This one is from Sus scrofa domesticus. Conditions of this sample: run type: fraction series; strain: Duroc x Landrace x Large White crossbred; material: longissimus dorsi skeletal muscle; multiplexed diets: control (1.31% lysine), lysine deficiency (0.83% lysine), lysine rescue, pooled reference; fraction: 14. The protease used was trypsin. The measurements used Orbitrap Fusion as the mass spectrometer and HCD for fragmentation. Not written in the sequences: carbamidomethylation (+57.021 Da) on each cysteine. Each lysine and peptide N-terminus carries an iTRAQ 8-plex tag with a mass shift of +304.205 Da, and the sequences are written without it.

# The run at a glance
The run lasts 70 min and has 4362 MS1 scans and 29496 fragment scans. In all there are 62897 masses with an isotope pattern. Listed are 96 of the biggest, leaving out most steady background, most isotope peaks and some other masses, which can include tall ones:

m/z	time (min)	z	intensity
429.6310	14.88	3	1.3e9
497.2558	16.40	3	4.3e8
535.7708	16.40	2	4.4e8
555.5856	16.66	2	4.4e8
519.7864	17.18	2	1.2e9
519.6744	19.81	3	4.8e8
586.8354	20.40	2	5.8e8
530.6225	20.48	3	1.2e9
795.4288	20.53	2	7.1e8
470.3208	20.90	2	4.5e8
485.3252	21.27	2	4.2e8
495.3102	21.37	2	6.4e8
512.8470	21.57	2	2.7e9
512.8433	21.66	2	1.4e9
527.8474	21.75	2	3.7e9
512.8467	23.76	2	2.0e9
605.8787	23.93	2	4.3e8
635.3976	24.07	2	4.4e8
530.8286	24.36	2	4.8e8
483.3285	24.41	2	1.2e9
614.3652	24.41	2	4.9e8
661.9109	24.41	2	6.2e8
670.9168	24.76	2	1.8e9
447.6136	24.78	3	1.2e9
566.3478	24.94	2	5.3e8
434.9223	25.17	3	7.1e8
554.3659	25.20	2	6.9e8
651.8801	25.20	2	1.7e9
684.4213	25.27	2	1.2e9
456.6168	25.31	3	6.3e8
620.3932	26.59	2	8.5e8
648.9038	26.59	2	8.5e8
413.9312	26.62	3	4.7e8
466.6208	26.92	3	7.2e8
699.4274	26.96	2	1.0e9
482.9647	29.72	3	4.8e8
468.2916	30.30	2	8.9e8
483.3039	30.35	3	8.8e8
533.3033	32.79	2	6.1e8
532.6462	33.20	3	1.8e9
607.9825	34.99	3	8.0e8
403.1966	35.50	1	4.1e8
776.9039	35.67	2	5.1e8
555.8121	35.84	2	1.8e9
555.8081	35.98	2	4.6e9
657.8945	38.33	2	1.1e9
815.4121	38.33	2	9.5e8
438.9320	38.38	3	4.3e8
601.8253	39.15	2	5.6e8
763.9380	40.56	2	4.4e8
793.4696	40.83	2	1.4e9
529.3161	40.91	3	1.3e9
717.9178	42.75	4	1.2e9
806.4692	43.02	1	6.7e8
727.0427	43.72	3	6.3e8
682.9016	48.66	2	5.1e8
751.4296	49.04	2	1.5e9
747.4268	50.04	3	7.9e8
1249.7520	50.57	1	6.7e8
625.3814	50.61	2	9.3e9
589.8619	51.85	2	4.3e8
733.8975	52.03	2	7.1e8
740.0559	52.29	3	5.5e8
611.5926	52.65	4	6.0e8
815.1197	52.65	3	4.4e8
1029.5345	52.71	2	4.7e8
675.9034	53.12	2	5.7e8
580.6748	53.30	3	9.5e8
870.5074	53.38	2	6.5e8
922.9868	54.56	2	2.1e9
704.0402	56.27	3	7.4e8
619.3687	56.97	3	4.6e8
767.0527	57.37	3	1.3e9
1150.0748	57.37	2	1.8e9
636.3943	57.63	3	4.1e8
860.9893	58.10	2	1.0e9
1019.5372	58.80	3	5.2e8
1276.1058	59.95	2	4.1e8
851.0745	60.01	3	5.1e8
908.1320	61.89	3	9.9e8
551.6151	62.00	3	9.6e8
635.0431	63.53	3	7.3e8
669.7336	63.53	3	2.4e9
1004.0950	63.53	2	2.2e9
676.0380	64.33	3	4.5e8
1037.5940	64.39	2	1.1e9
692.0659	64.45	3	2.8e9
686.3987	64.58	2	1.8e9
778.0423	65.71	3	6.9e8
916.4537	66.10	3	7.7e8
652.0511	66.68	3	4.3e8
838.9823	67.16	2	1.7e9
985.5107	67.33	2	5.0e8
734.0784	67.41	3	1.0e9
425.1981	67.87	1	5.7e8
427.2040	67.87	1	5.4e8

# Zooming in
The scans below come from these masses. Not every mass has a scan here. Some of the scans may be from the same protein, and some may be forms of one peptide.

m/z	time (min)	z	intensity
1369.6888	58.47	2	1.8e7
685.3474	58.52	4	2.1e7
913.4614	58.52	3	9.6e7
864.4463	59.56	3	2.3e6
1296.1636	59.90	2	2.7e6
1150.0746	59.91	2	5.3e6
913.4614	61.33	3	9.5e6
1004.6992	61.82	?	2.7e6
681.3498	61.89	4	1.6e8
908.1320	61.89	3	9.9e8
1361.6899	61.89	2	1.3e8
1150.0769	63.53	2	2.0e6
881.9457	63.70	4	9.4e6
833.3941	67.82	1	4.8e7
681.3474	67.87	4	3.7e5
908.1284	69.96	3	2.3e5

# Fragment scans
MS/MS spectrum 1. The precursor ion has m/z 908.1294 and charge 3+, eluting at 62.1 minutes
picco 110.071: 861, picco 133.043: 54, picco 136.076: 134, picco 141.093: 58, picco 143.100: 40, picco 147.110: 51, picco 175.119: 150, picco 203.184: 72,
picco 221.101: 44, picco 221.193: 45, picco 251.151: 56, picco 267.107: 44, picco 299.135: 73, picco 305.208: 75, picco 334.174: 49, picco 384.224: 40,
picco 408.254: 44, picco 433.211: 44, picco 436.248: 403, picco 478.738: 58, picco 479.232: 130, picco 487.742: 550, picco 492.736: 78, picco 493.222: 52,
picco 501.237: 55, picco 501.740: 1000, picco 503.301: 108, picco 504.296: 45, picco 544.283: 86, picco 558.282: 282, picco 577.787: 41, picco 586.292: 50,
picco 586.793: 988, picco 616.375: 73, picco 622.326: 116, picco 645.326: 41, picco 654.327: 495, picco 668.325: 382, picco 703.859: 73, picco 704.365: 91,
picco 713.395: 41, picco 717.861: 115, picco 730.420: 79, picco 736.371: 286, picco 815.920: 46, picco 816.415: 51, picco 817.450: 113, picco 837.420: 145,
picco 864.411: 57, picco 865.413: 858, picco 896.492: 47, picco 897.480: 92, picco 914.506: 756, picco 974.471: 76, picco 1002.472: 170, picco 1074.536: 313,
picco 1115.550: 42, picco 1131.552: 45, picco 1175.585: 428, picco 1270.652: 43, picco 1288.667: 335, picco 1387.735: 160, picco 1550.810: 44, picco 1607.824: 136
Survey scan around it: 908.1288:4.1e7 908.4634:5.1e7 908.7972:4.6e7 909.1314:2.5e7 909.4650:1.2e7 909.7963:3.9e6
Annotated peaks:
m/z 110.071: Imm-H
m/z 133.043: Imm-C(cam)
m/z 136.076: Imm-Y
m/z 175.119: y(1)
m/z 251.151: internal HL
m/z 267.107: internal EH
m/z 299.135: internal PSN
m/z 334.174: internal LGY
m/z 408.254: a(1)
m/z 436.248: b(1)
m/z 492.736: b(5)-H2O++
m/z 493.222: b(5)-NH3++
m/z 501.740: b(5)++
m/z 503.301: y(5)
m/z 558.282: b(6)++
m/z 577.787: b(7)-H2O++
m/z 586.793: b(7)++
m/z 616.375: y(6)
m/z 622.326: b(2)
m/z 668.325: b(8)++
m/z 713.395: y(7)-NH3
m/z 717.861: b(9)++
m/z 730.420: y(7)
m/z 736.371: b(3)
m/z 815.920: b(11)-H2O++
m/z 816.415: b(11)-NH3++
m/z 817.450: y(8)
m/z 837.420: a(4)
m/z 865.413: b(4)
m/z 896.492: y(9)-H2O
m/z 897.480: y(9)-NH3
m/z 914.506: y(9)
m/z 1002.472: b(5)
m/z 1074.536: y(10)
m/z 1115.550: b(6)
m/z 1175.585: y(11)
m/z 1270.652: y(12)-H2O
m/z 1288.667: y(12)
m/z 1387.735: y(13)
m/z 1550.810: y(14)
m/z 1607.824: y(15)
Call: MWNEHLGYVLTCPSNLGTGLR
Probability: 0.99
Source protein: Creatine kinase M-type (CKM, Q5XLD3)

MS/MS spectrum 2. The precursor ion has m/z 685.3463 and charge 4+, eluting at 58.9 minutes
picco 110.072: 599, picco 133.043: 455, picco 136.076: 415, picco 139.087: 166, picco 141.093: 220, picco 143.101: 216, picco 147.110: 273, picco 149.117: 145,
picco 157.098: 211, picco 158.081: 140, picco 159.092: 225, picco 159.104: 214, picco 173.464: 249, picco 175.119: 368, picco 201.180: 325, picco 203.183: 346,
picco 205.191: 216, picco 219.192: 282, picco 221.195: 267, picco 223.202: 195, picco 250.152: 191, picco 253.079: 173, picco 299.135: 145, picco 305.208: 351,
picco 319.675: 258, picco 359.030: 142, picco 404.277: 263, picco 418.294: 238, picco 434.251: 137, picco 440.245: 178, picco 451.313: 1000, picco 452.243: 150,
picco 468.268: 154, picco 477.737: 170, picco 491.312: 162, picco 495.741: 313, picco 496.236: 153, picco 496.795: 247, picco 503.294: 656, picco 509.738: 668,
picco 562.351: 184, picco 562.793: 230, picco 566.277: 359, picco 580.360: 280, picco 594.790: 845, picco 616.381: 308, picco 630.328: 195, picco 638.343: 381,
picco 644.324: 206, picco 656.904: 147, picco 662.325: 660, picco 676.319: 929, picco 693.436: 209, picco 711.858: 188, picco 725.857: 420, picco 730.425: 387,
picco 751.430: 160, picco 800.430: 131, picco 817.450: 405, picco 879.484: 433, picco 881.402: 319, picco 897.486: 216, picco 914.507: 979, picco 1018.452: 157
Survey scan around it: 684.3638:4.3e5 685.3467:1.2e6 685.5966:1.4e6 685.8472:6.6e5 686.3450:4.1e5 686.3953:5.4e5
Relative to scan 1, the neutral mass is about 15.99 Da heavier. The peaks in common include scan 1's y(1), y(5), y(6), y(7), y(8) and y(9). Moved by the same mass, divided by the ion's charge: that scan's b(1) to 452.243, b(4) to 881.402, b(5) to 1018.452, b(5)++ to 509.738, b(6)++ to 566.277.
Annotated peaks:
m/z 110.072: Imm-H
m/z 133.043: Imm-C(cam)
m/z 136.076: Imm-Y
m/z 159.092: Imm-W
m/z 175.119: y(1)
m/z 299.135: internal PSN
m/z 452.243: b(1)
m/z 503.294: y(5)
m/z 509.738: b(5)++
m/z 566.277: b(6)++
m/z 594.790: b(7)++
m/z 616.381: y(6)
m/z 676.319: b(8)++
m/z 725.857: b(9)++
m/z 730.425: y(7)
m/z 800.430: y(8)-NH3
m/z 817.450: y(8)
m/z 881.402: b(4)
m/z 897.486: y(9)-NH3
m/z 914.507: y(9)
m/z 1018.452: b(5)
Call: M[+15.9949]WNEHLGYVLTCPSNLGTGLR
Probability: 0.98
Source protein: Creatine kinase M-type (CKM, Q5XLD3)

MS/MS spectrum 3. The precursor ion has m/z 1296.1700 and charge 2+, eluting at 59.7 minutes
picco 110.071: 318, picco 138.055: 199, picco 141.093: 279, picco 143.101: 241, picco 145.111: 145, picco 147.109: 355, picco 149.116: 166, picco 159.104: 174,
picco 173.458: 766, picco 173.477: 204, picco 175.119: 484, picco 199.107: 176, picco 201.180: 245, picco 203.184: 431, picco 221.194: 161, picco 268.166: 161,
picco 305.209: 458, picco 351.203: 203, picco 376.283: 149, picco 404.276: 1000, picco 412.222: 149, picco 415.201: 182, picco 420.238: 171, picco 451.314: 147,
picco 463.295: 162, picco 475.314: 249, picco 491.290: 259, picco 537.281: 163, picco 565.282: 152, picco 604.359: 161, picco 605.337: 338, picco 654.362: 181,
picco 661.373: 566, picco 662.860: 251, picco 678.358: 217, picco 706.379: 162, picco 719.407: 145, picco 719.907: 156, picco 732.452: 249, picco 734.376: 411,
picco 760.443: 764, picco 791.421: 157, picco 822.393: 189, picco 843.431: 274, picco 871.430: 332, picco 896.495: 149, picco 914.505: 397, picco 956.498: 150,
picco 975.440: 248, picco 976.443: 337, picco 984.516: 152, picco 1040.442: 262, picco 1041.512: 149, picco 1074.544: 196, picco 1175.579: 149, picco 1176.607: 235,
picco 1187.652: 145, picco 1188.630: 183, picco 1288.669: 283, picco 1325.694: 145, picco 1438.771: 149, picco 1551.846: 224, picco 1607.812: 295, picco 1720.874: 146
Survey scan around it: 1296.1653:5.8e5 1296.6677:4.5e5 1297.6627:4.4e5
Against scan 1, this peptide measures about 131.04 Da lighter. Recurring here: that scan's y(1), y(9), y(10), y(11), y(12) and y(15). Shifted by that mass: scan 1's b(2) to 491.290 (b(1) here), b(3) to 605.337 (b(2) here), b(4) to 734.376 (b(3) here), b(5) to 871.430 (b(4) here), b(6) to 984.516 (b(5) here).
Annotated peaks:
m/z 110.071: Imm-H
m/z 175.119: y(1)
m/z 305.209: whole tag
m/z 463.295: a(1)
m/z 491.290: b(1)
m/z 605.337: b(2)
m/z 706.379: a(3)
m/z 734.376: b(3)
m/z 871.430: b(4)
m/z 896.495: y(9)-H2O
m/z 914.505: y(9)
m/z 984.516: b(5)
m/z 1074.544: y(10)
m/z 1175.579: y(11)
m/z 1288.669: y(12)
m/z 1607.812: y(15)
m/z 1720.874: y(16)
Call: WNEHLGYVLTCPSNLGTGLR
Probability: 0.99
Source protein: Creatine kinase M-type (CKM, Q5XLD3)

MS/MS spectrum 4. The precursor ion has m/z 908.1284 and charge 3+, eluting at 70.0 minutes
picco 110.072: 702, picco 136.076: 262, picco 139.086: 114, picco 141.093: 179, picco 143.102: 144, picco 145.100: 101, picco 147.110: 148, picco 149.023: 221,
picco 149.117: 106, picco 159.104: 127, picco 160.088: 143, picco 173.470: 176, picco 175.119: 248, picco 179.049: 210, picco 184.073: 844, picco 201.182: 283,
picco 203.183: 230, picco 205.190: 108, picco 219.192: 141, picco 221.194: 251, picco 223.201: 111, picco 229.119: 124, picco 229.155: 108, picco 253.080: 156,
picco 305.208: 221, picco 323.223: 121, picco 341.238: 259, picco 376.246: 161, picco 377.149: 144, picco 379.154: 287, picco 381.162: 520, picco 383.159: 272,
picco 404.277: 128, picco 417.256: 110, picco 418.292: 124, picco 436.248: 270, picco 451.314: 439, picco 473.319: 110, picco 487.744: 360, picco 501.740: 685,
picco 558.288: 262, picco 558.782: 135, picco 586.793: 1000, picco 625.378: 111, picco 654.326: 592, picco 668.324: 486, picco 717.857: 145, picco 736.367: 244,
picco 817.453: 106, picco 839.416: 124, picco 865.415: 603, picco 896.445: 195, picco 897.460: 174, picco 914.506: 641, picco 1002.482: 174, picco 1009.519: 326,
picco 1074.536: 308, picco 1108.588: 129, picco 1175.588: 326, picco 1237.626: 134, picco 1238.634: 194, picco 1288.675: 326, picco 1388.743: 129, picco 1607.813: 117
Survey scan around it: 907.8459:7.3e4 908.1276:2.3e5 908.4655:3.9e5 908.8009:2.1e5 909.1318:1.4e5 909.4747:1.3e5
The same precursor as scan 1, but 8 min later. Shared peaks include scan 1's b(9)++, y(1), y(8), y(9), y(10), y(11), y(12) and y(15).
Annotated peaks:
m/z 110.072: Imm-H
m/z 136.076: Imm-Y
m/z 175.119: y(1)
m/z 436.248: b(1)
m/z 501.740: b(5)++
m/z 558.288: b(6)++
m/z 586.793: b(7)++
m/z 668.324: b(8)++
m/z 717.857: b(9)++
m/z 736.367: b(3)
m/z 817.453: y(8)
m/z 865.415: b(4)
m/z 896.445: b(12)-NH3++
m/z 914.506: y(9)
m/z 1002.482: b(5)
m/z 1074.536: y(10)
m/z 1175.588: y(11)
m/z 1288.675: y(12)
m/z 1607.813: y(15)
Call: MWNEHLGYVLTCPSNLGTGLR
Probability: 0.99
Source protein: Creatine kinase M-type (CKM, Q5XLD3)

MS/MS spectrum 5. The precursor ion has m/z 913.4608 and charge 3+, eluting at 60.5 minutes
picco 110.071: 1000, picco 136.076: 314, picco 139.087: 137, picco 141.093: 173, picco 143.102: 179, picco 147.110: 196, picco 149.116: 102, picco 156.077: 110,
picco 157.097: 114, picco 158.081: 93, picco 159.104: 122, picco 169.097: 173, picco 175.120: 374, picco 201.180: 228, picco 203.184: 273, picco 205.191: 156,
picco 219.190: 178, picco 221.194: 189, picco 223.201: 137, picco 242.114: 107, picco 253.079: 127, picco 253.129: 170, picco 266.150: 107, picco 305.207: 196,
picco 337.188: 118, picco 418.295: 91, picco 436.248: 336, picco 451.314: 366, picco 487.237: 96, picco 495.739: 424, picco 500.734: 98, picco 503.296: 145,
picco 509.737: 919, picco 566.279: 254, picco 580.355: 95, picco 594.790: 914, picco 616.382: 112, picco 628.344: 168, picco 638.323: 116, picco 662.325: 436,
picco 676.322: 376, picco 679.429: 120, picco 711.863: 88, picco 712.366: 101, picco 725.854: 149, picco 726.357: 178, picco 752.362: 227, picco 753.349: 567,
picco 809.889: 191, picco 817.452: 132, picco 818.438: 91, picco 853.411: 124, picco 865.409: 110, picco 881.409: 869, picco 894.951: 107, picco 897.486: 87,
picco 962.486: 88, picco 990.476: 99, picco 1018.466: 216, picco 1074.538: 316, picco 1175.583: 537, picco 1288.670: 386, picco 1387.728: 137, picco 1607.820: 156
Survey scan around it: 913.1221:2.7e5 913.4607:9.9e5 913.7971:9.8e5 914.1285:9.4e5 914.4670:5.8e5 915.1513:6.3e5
The same neutral mass as scan 2, at another charge, but 2 min later. A modification may sit on another residue here, which would move the fragments between the two sites. Recurring here: scan 2's b(6)++, b(7)++, b(8)++, b(9)++, y(1), y(5), y(6) and y(8).
Annotated peaks:
m/z 110.071: Imm-H
m/z 136.076: Imm-Y
m/z 175.120: y(1)
m/z 436.248: b(1)
m/z 500.734: b(5)-H2O++
m/z 503.296: y(5)
m/z 509.737: b(5)++
m/z 566.279: b(6)++
m/z 594.790: b(7)++
m/z 616.382: y(6)
m/z 638.323: b(2)
m/z 676.322: b(8)++
m/z 725.854: b(9)++
m/z 726.357: b(9)++ 13C
m/z 752.362: b(3)
m/z 817.452: y(8)
m/z 853.411: a(4)
m/z 881.409: b(4)
m/z 897.486: y(9)-NH3
m/z 990.476: a(5)
m/z 1018.466: b(5)
m/z 1074.538: y(10)
m/z 1175.583: y(11)
m/z 1288.670: y(12)
m/z 1387.728: y(13)
m/z 1607.820: y(15)
Call: MW[+15.9949]NEHLGYVLTCPSNLGTGLR
Probability: 0.60
Other possibilities: M[+15.9949]WNEHLGYVLTCPSNLGTGLR (0.40)
The peaks do not settle the modification site.
Source protein: Creatine kinase M-type (CKM, Q5XLD3)

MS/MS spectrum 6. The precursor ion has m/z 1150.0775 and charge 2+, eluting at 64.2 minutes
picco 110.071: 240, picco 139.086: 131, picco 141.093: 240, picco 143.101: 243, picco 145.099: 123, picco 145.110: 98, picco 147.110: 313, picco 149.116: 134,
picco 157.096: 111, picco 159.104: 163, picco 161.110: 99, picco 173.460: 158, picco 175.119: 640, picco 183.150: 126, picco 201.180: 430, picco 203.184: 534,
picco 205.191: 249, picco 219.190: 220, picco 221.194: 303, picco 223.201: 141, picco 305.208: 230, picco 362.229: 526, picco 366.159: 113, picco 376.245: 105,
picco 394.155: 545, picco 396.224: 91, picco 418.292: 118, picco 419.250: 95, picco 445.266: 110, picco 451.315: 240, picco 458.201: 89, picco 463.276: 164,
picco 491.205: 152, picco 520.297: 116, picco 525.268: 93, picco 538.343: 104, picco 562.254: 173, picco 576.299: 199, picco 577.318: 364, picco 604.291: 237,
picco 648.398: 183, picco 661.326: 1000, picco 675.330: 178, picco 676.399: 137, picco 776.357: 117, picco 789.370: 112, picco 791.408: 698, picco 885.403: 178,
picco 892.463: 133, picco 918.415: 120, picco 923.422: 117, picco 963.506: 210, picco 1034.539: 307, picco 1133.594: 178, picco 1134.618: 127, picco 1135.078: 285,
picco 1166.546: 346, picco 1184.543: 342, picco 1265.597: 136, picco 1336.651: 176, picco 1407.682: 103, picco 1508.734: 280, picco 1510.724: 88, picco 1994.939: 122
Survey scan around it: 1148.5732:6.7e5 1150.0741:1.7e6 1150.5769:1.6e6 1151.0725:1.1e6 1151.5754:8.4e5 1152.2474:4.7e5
Annotated peaks:
m/z 157.096: internal GV
m/z 175.119: y(1)
m/z 362.229: b(1)
m/z 445.266: b(2)-H2O
m/z 458.201: y(4)-NH3
m/z 463.276: b(2)
m/z 520.297: b(3)
m/z 562.254: y(5)
m/z 577.318: b(4)
m/z 648.398: a(5)
m/z 661.326: y(6)
m/z 676.399: b(5)
m/z 776.357: y(7)
m/z 791.408: b(6)
m/z 892.463: b(7)
m/z 923.422: y(8)
m/z 963.506: b(8)
m/z 1034.539: b(9)
m/z 1133.594: b(10)
m/z 1166.546: y(11)
m/z 1265.597: y(12)
m/z 1336.651: y(13)
m/z 1407.682: y(14)
m/z 1508.734: y(15)
Call: GTGGVDTAAVGSVFDVSNADR
Probability: 0.99
Source protein: Creatine kinase M-type (CKM, Q5XLD3)

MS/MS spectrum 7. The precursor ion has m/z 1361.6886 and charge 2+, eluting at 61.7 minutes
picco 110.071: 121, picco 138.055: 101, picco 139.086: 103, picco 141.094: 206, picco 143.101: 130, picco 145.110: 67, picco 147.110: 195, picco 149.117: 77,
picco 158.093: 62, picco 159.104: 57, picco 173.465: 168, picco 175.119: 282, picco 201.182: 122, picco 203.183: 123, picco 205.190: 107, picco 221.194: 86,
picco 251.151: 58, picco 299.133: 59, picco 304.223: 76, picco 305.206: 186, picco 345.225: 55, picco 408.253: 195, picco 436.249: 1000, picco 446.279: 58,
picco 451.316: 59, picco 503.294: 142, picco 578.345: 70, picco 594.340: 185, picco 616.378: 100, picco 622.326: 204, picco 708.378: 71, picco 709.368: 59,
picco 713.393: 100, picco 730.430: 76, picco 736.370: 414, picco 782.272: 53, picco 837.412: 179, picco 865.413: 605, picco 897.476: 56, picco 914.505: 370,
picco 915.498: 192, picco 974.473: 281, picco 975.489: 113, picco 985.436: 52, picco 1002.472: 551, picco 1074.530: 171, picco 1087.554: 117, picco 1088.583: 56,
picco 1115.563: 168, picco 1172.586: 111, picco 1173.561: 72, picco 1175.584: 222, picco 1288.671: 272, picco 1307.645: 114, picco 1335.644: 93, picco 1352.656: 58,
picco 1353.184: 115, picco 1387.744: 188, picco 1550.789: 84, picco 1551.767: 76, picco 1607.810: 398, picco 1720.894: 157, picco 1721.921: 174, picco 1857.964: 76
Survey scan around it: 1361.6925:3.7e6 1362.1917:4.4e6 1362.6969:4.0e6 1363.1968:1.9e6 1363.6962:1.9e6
Same neutral mass as scan 4, in a different charge state, but 8 min earlier. Shared peaks include that scan's b(4), b(5), y(1), y(9), y(10), y(11), y(12) and y(15).
Annotated peaks:
m/z 110.071: Imm-H
m/z 158.093: y(1)-NH3
m/z 175.119: y(1)
m/z 251.151: internal HL
m/z 299.133: internal PSN
m/z 345.225: y(3)
m/z 408.253: a(1)
m/z 436.249: b(1)
m/z 446.279: y(4)
m/z 503.294: y(5)
m/z 594.340: a(2)
m/z 616.378: y(6)
m/z 622.326: b(2)
m/z 708.378: a(3)
m/z 713.393: y(7)-NH3
m/z 730.430: y(7)
m/z 736.370: b(3)
m/z 865.413: b(4)
m/z 897.476: y(9)-NH3
m/z 914.505: y(9)
m/z 985.436: b(5)-NH3
m/z 1002.472: b(5)
m/z 1074.530: y(10)
m/z 1115.563: b(6)
m/z 1172.586: b(7)
m/z 1175.584: y(11)
m/z 1288.671: y(12)
m/z 1307.645: a(8)
m/z 1335.644: b(8)
m/z 1353.184: prec-NH3++
m/z 1387.744: y(13)
m/z 1550.789: y(14)
m/z 1607.810: y(15)
m/z 1720.894: y(16)
m/z 1857.964: y(17)
Call: MWNEHLGYVLTCPSNLGTGLR
Probability: 0.99
Source protein: Creatine kinase M-type (CKM, Q5XLD3)

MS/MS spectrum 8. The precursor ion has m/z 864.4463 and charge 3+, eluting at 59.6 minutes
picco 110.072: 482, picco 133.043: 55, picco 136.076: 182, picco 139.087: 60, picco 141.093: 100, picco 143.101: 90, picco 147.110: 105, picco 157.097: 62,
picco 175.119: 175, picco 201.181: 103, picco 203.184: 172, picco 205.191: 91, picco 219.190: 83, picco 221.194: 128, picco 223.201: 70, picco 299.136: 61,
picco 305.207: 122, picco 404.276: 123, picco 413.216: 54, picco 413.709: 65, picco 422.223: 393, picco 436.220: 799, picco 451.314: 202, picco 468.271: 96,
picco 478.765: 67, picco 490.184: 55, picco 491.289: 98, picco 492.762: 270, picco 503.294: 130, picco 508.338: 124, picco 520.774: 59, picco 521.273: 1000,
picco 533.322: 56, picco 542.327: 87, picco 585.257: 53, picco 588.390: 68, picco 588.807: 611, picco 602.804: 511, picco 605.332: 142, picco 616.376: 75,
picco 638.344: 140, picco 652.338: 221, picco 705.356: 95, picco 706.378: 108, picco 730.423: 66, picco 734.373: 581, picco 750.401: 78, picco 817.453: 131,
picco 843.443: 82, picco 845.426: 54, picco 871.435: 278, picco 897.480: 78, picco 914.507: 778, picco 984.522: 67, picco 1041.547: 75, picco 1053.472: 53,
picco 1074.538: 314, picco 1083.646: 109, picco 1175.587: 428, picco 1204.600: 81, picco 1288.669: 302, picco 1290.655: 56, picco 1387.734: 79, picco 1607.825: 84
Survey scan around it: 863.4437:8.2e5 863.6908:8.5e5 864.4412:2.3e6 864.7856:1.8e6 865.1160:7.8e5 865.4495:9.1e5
The same neutral mass as scan 3, at another charge and at about the same time. Recurring here: scan 3's b(4), b(5), y(1), y(9), y(10), y(11), y(12) and y(15).
Annotated peaks:
m/z 110.072: Imm-H
m/z 133.043: Imm-C(cam)
m/z 136.076: Imm-Y
m/z 175.119: y(1)
m/z 299.136: internal PSN
m/z 436.220: b(4)++
m/z 491.289: b(1)
m/z 492.762: b(5)++
m/z 503.294: y(5)
m/z 521.273: b(6)++
m/z 602.804: b(7)++
m/z 605.332: b(2)
m/z 616.376: y(6)
m/z 652.338: b(8)++
m/z 706.378: a(3)
m/z 730.423: y(7)
m/z 734.373: b(3)
m/z 750.401: b(10)-H2O++
m/z 817.453: y(8)
m/z 843.443: a(4)
m/z 871.435: b(4)
m/z 897.480: y(9)-NH3
m/z 914.507: y(9)
m/z 984.522: b(5)
m/z 1041.547: b(6)
m/z 1074.538: y(10)
m/z 1175.587: y(11)
m/z 1204.600: b(7)
m/z 1288.669: y(12)
m/z 1387.734: y(13)
m/z 1607.825: y(15)
Call: WNEHLGYVLTCPSNLGTGLR
Probability: 0.99
Source protein: Creatine kinase M-type (CKM, Q5XLD3)

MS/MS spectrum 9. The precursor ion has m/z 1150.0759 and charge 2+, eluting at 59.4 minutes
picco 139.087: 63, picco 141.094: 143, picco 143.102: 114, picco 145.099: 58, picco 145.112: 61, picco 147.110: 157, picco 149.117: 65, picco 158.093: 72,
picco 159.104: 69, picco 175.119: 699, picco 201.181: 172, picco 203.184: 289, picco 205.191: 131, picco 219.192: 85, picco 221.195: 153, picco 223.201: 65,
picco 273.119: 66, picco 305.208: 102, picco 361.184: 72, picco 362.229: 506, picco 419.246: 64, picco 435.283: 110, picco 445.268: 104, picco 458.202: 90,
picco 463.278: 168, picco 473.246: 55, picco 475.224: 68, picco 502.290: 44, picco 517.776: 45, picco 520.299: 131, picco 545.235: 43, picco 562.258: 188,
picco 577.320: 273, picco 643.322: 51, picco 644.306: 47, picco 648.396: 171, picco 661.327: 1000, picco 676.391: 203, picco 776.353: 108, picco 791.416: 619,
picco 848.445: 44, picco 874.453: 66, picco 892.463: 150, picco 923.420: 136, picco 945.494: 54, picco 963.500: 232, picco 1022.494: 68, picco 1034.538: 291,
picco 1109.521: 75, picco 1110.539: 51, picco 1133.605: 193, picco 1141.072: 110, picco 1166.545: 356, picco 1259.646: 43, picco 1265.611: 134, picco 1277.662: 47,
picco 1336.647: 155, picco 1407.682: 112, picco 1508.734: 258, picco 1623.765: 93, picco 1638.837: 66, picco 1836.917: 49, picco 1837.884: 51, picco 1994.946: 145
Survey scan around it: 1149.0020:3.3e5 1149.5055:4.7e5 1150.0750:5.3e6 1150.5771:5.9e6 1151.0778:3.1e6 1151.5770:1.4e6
Same precursor as scan 6, but 5 min earlier. Shared peaks include scan 6's y(6), y(7), y(8), y(11), y(12), y(13), y(14) and y(15).
Annotated peaks:
m/z 158.093: y(1)-NH3
m/z 175.119: y(1)
m/z 273.119: y(2)-NH3
m/z 361.184: y(3)
m/z 362.229: b(1)
m/z 435.283: a(2)
m/z 445.268: b(2)-H2O
m/z 458.202: y(4)-NH3
m/z 463.278: b(2)
m/z 475.224: y(4)
m/z 502.290: b(3)-H2O
m/z 520.299: b(3)
m/z 545.235: y(5)-NH3
m/z 562.258: y(5)
m/z 577.320: b(4)
m/z 643.322: y(6)-H2O
m/z 644.306: y(6)-NH3
m/z 648.396: a(5)
m/z 661.327: y(6)
m/z 676.391: b(5)
m/z 776.353: y(7)
m/z 791.416: b(6)
m/z 874.453: b(7)-H2O
m/z 892.463: b(7)
m/z 923.420: y(8)
m/z 945.494: b(8)-H2O
m/z 963.500: b(8)
m/z 1022.494: y(9)
m/z 1034.538: b(9)
m/z 1109.521: y(10)
m/z 1133.605: b(10)
m/z 1141.072: prec-H2O++
m/z 1166.545: y(11)
m/z 1259.646: b(12)-H2O
m/z 1265.611: y(12)
m/z 1277.662: b(12)
m/z 1336.647: y(13)
m/z 1407.682: y(14)
m/z 1508.734: y(15)
m/z 1623.765: y(16)
m/z 1638.837: b(15)
Call: GTGGVDTAAVGSVFDVSNADR
Probability: 0.99
Source protein: Creatine kinase M-type (CKM, Q5XLD3)

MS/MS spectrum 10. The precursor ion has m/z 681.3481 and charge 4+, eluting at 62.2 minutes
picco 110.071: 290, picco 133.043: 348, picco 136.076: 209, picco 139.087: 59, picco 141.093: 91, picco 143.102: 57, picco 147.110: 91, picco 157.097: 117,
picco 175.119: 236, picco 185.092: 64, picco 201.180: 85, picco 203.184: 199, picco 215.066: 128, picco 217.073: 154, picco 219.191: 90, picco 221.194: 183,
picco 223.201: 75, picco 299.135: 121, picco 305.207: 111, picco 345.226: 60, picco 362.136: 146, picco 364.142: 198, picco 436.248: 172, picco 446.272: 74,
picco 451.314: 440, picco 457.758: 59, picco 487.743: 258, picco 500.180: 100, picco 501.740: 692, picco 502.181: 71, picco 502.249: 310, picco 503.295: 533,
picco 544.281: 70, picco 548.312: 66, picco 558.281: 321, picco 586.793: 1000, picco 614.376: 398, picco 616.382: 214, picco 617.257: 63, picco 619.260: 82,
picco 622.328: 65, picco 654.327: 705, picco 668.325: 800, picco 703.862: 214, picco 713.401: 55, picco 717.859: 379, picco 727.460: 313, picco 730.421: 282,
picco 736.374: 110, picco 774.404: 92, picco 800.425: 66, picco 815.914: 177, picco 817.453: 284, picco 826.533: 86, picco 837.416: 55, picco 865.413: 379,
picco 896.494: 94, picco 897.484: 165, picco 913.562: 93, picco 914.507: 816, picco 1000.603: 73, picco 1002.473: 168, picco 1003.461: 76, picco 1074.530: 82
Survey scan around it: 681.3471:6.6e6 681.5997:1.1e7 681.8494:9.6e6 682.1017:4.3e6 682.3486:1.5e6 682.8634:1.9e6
The same neutral mass as scan 4, at another charge, but 8 min earlier. Recurring here: that scan's b(6)++, b(7)++, b(8)++, b(9)++, y(1), y(8), y(9) and y(10).
Annotated peaks:
m/z 110.071: Imm-H
m/z 133.043: Imm-C(cam)
m/z 136.076: Imm-Y
m/z 157.097: internal PS-CO
m/z 175.119: y(1)
m/z 185.092: internal PS
m/z 299.135: internal PSN
m/z 345.226: y(3)
m/z 436.248: b(1)
m/z 446.272: y(4)
m/z 457.758: y(9)++
m/z 501.740: b(5)++
m/z 503.295: y(5)
m/z 558.281: b(6)++
m/z 586.793: b(7)++
m/z 616.382: y(6)
m/z 622.328: b(2)
m/z 668.325: b(8)++
m/z 713.401: y(7)-NH3
m/z 717.859: b(9)++
m/z 730.421: y(7)
m/z 736.374: b(3)
m/z 774.404: b(10)++
m/z 800.425: y(8)-NH3
m/z 815.914: b(11)-H2O++
m/z 817.453: y(8)
m/z 837.416: a(4)
m/z 865.413: b(4)
m/z 896.494: y(9)-H2O
m/z 897.484: y(9)-NH3
m/z 914.507: y(9)
m/z 1002.473: b(5)
m/z 1074.530: y(10)
Call: MWNEHLGYVLTCPSNLGTGLR
Probability: 0.99
Source protein: Creatine kinase M-type (CKM, Q5XLD3)

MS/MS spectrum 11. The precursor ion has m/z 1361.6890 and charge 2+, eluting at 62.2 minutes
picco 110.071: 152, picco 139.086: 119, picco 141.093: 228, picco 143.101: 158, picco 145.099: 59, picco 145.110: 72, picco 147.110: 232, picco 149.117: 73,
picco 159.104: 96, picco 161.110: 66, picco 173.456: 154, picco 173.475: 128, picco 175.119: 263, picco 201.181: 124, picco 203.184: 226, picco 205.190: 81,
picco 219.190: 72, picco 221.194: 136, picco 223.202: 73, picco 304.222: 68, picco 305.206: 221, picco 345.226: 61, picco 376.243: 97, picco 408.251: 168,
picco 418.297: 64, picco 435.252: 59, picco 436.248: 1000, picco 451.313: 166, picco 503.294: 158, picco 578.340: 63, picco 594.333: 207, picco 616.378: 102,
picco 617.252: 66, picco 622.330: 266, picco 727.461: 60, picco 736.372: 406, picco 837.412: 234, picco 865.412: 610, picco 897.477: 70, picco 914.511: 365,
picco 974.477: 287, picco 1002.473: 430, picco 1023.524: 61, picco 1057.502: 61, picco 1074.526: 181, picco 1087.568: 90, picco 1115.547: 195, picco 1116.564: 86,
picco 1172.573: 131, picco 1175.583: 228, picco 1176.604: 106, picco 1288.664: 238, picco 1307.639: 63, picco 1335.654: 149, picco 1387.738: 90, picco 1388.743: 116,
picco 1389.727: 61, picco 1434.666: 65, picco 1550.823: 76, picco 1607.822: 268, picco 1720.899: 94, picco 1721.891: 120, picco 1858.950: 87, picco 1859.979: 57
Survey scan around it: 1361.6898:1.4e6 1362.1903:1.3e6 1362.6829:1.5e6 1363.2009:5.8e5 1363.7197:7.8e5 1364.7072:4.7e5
Same neutral mass as scan 4, at another charge, but 8 min earlier. Recurring here: that scan's b(4), b(5), y(1), y(9), y(10), y(11), y(12) and y(15).
Annotated peaks:
m/z 110.071: Imm-H
m/z 175.119: y(1)
m/z 345.226: y(3)
m/z 408.251: a(1)
m/z 436.248: b(1)
m/z 503.294: y(5)
m/z 594.333: a(2)
m/z 616.378: y(6)
m/z 622.330: b(2)
m/z 736.372: b(3)
m/z 865.412: b(4)
m/z 897.477: y(9)-NH3
m/z 914.511: y(9)
m/z 974.477: a(5)
m/z 1002.473: b(5)
m/z 1057.502: y(10)-NH3
m/z 1074.526: y(10)
m/z 1087.568: a(6)
m/z 1115.547: b(6)
m/z 1172.573: b(7)
m/z 1175.583: y(11)
m/z 1288.664: y(12)
m/z 1335.654: b(8)
m/z 1387.738: y(13)
m/z 1388.743: y(13) 13C
m/z 1550.823: y(14)
m/z 1607.822: y(15)
m/z 1720.899: y(16)
m/z 1721.891: y(16) 13C
Call: MWNEHLGYVLTCPSNLGTGLR
Probability: 0.99
Source protein: Creatine kinase M-type (CKM, Q5XLD3)

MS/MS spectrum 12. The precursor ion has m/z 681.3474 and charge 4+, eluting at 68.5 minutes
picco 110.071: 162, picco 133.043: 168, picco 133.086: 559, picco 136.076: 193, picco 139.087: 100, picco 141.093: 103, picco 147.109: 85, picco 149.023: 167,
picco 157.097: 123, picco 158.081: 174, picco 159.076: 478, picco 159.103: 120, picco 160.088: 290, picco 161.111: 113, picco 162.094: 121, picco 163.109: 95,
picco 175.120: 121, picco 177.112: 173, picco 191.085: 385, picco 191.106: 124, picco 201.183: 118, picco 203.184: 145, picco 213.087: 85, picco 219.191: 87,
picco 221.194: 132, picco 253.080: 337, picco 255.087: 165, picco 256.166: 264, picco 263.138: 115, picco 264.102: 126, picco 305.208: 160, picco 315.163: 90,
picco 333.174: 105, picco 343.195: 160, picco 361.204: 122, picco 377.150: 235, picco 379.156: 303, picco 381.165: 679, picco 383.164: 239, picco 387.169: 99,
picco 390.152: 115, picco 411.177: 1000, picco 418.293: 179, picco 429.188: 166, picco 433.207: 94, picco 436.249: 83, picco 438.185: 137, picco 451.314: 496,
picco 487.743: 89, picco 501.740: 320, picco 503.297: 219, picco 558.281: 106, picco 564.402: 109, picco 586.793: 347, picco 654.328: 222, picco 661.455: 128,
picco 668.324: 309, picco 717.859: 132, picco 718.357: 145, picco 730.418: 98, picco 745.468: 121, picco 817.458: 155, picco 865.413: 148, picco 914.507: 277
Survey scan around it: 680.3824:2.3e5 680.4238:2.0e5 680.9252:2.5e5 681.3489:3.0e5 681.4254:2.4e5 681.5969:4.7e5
The same neutral mass as scan 7, in a different charge state, but 7 min later. The peaks in common include that scan's b(1), b(4), y(1), y(5), y(7) and y(9).
Annotated peaks:
m/z 110.071: Imm-H
m/z 133.043: Imm-C(cam)
m/z 136.076: Imm-Y
m/z 175.120: y(1)
m/z 315.163: internal SNL
m/z 436.249: b(1)
m/z 501.740: b(5)++
m/z 503.297: y(5)
m/z 558.281: b(6)++
m/z 586.793: b(7)++
m/z 668.324: b(8)++
m/z 717.859: b(9)++
m/z 718.357: b(3)-H2O
m/z 730.418: y(7)
m/z 817.458: y(8)
m/z 865.413: b(4)
m/z 914.507: y(9)
Call: MWNEHLGYVLTCPSNLGTGLR
Probability: 0.99
Source protein: Creatine kinase M-type (CKM, Q5XLD3)

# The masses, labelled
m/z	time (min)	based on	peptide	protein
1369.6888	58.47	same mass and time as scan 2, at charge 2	M[+15.9949]WNEHLGYVLTCPSNLGTGLR	CKM
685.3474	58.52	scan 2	M[+15.9949]WNEHLGYVLTCPSNLGTGLR	CKM
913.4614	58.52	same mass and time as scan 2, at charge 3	M[+15.9949]WNEHLGYVLTCPSNLGTGLR	CKM
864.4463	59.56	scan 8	WNEHLGYVLTCPSNLGTGLR	CKM
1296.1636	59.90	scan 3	WNEHLGYVLTCPSNLGTGLR	CKM
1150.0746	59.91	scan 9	GTGGVDTAAVGSVFDVSNADR	CKM
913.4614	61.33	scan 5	MW[+15.9949]NEHLGYVLTCPSNLGTGLR (site uncertain)	CKM
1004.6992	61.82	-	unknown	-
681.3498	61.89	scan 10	MWNEHLGYVLTCPSNLGTGLR	CKM
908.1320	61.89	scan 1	MWNEHLGYVLTCPSNLGTGLR	CKM
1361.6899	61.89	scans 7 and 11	MWNEHLGYVLTCPSNLGTGLR	CKM
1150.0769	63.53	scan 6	GTGGVDTAAVGSVFDVSNADR	CKM
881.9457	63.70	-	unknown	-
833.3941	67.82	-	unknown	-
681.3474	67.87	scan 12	MWNEHLGYVLTCPSNLGTGLR	CKM
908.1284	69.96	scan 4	MWNEHLGYVLTCPSNLGTGLR	CKM

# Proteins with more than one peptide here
- Scans 1, 2, 3, 4, 5, 6, 7, 8, 9, 10, 11 and 12: 3 peptides of Creatine kinase M-type (CKM, Q5XLD3). These scans cover residues 272-292 and 321-341 of its 381 residues.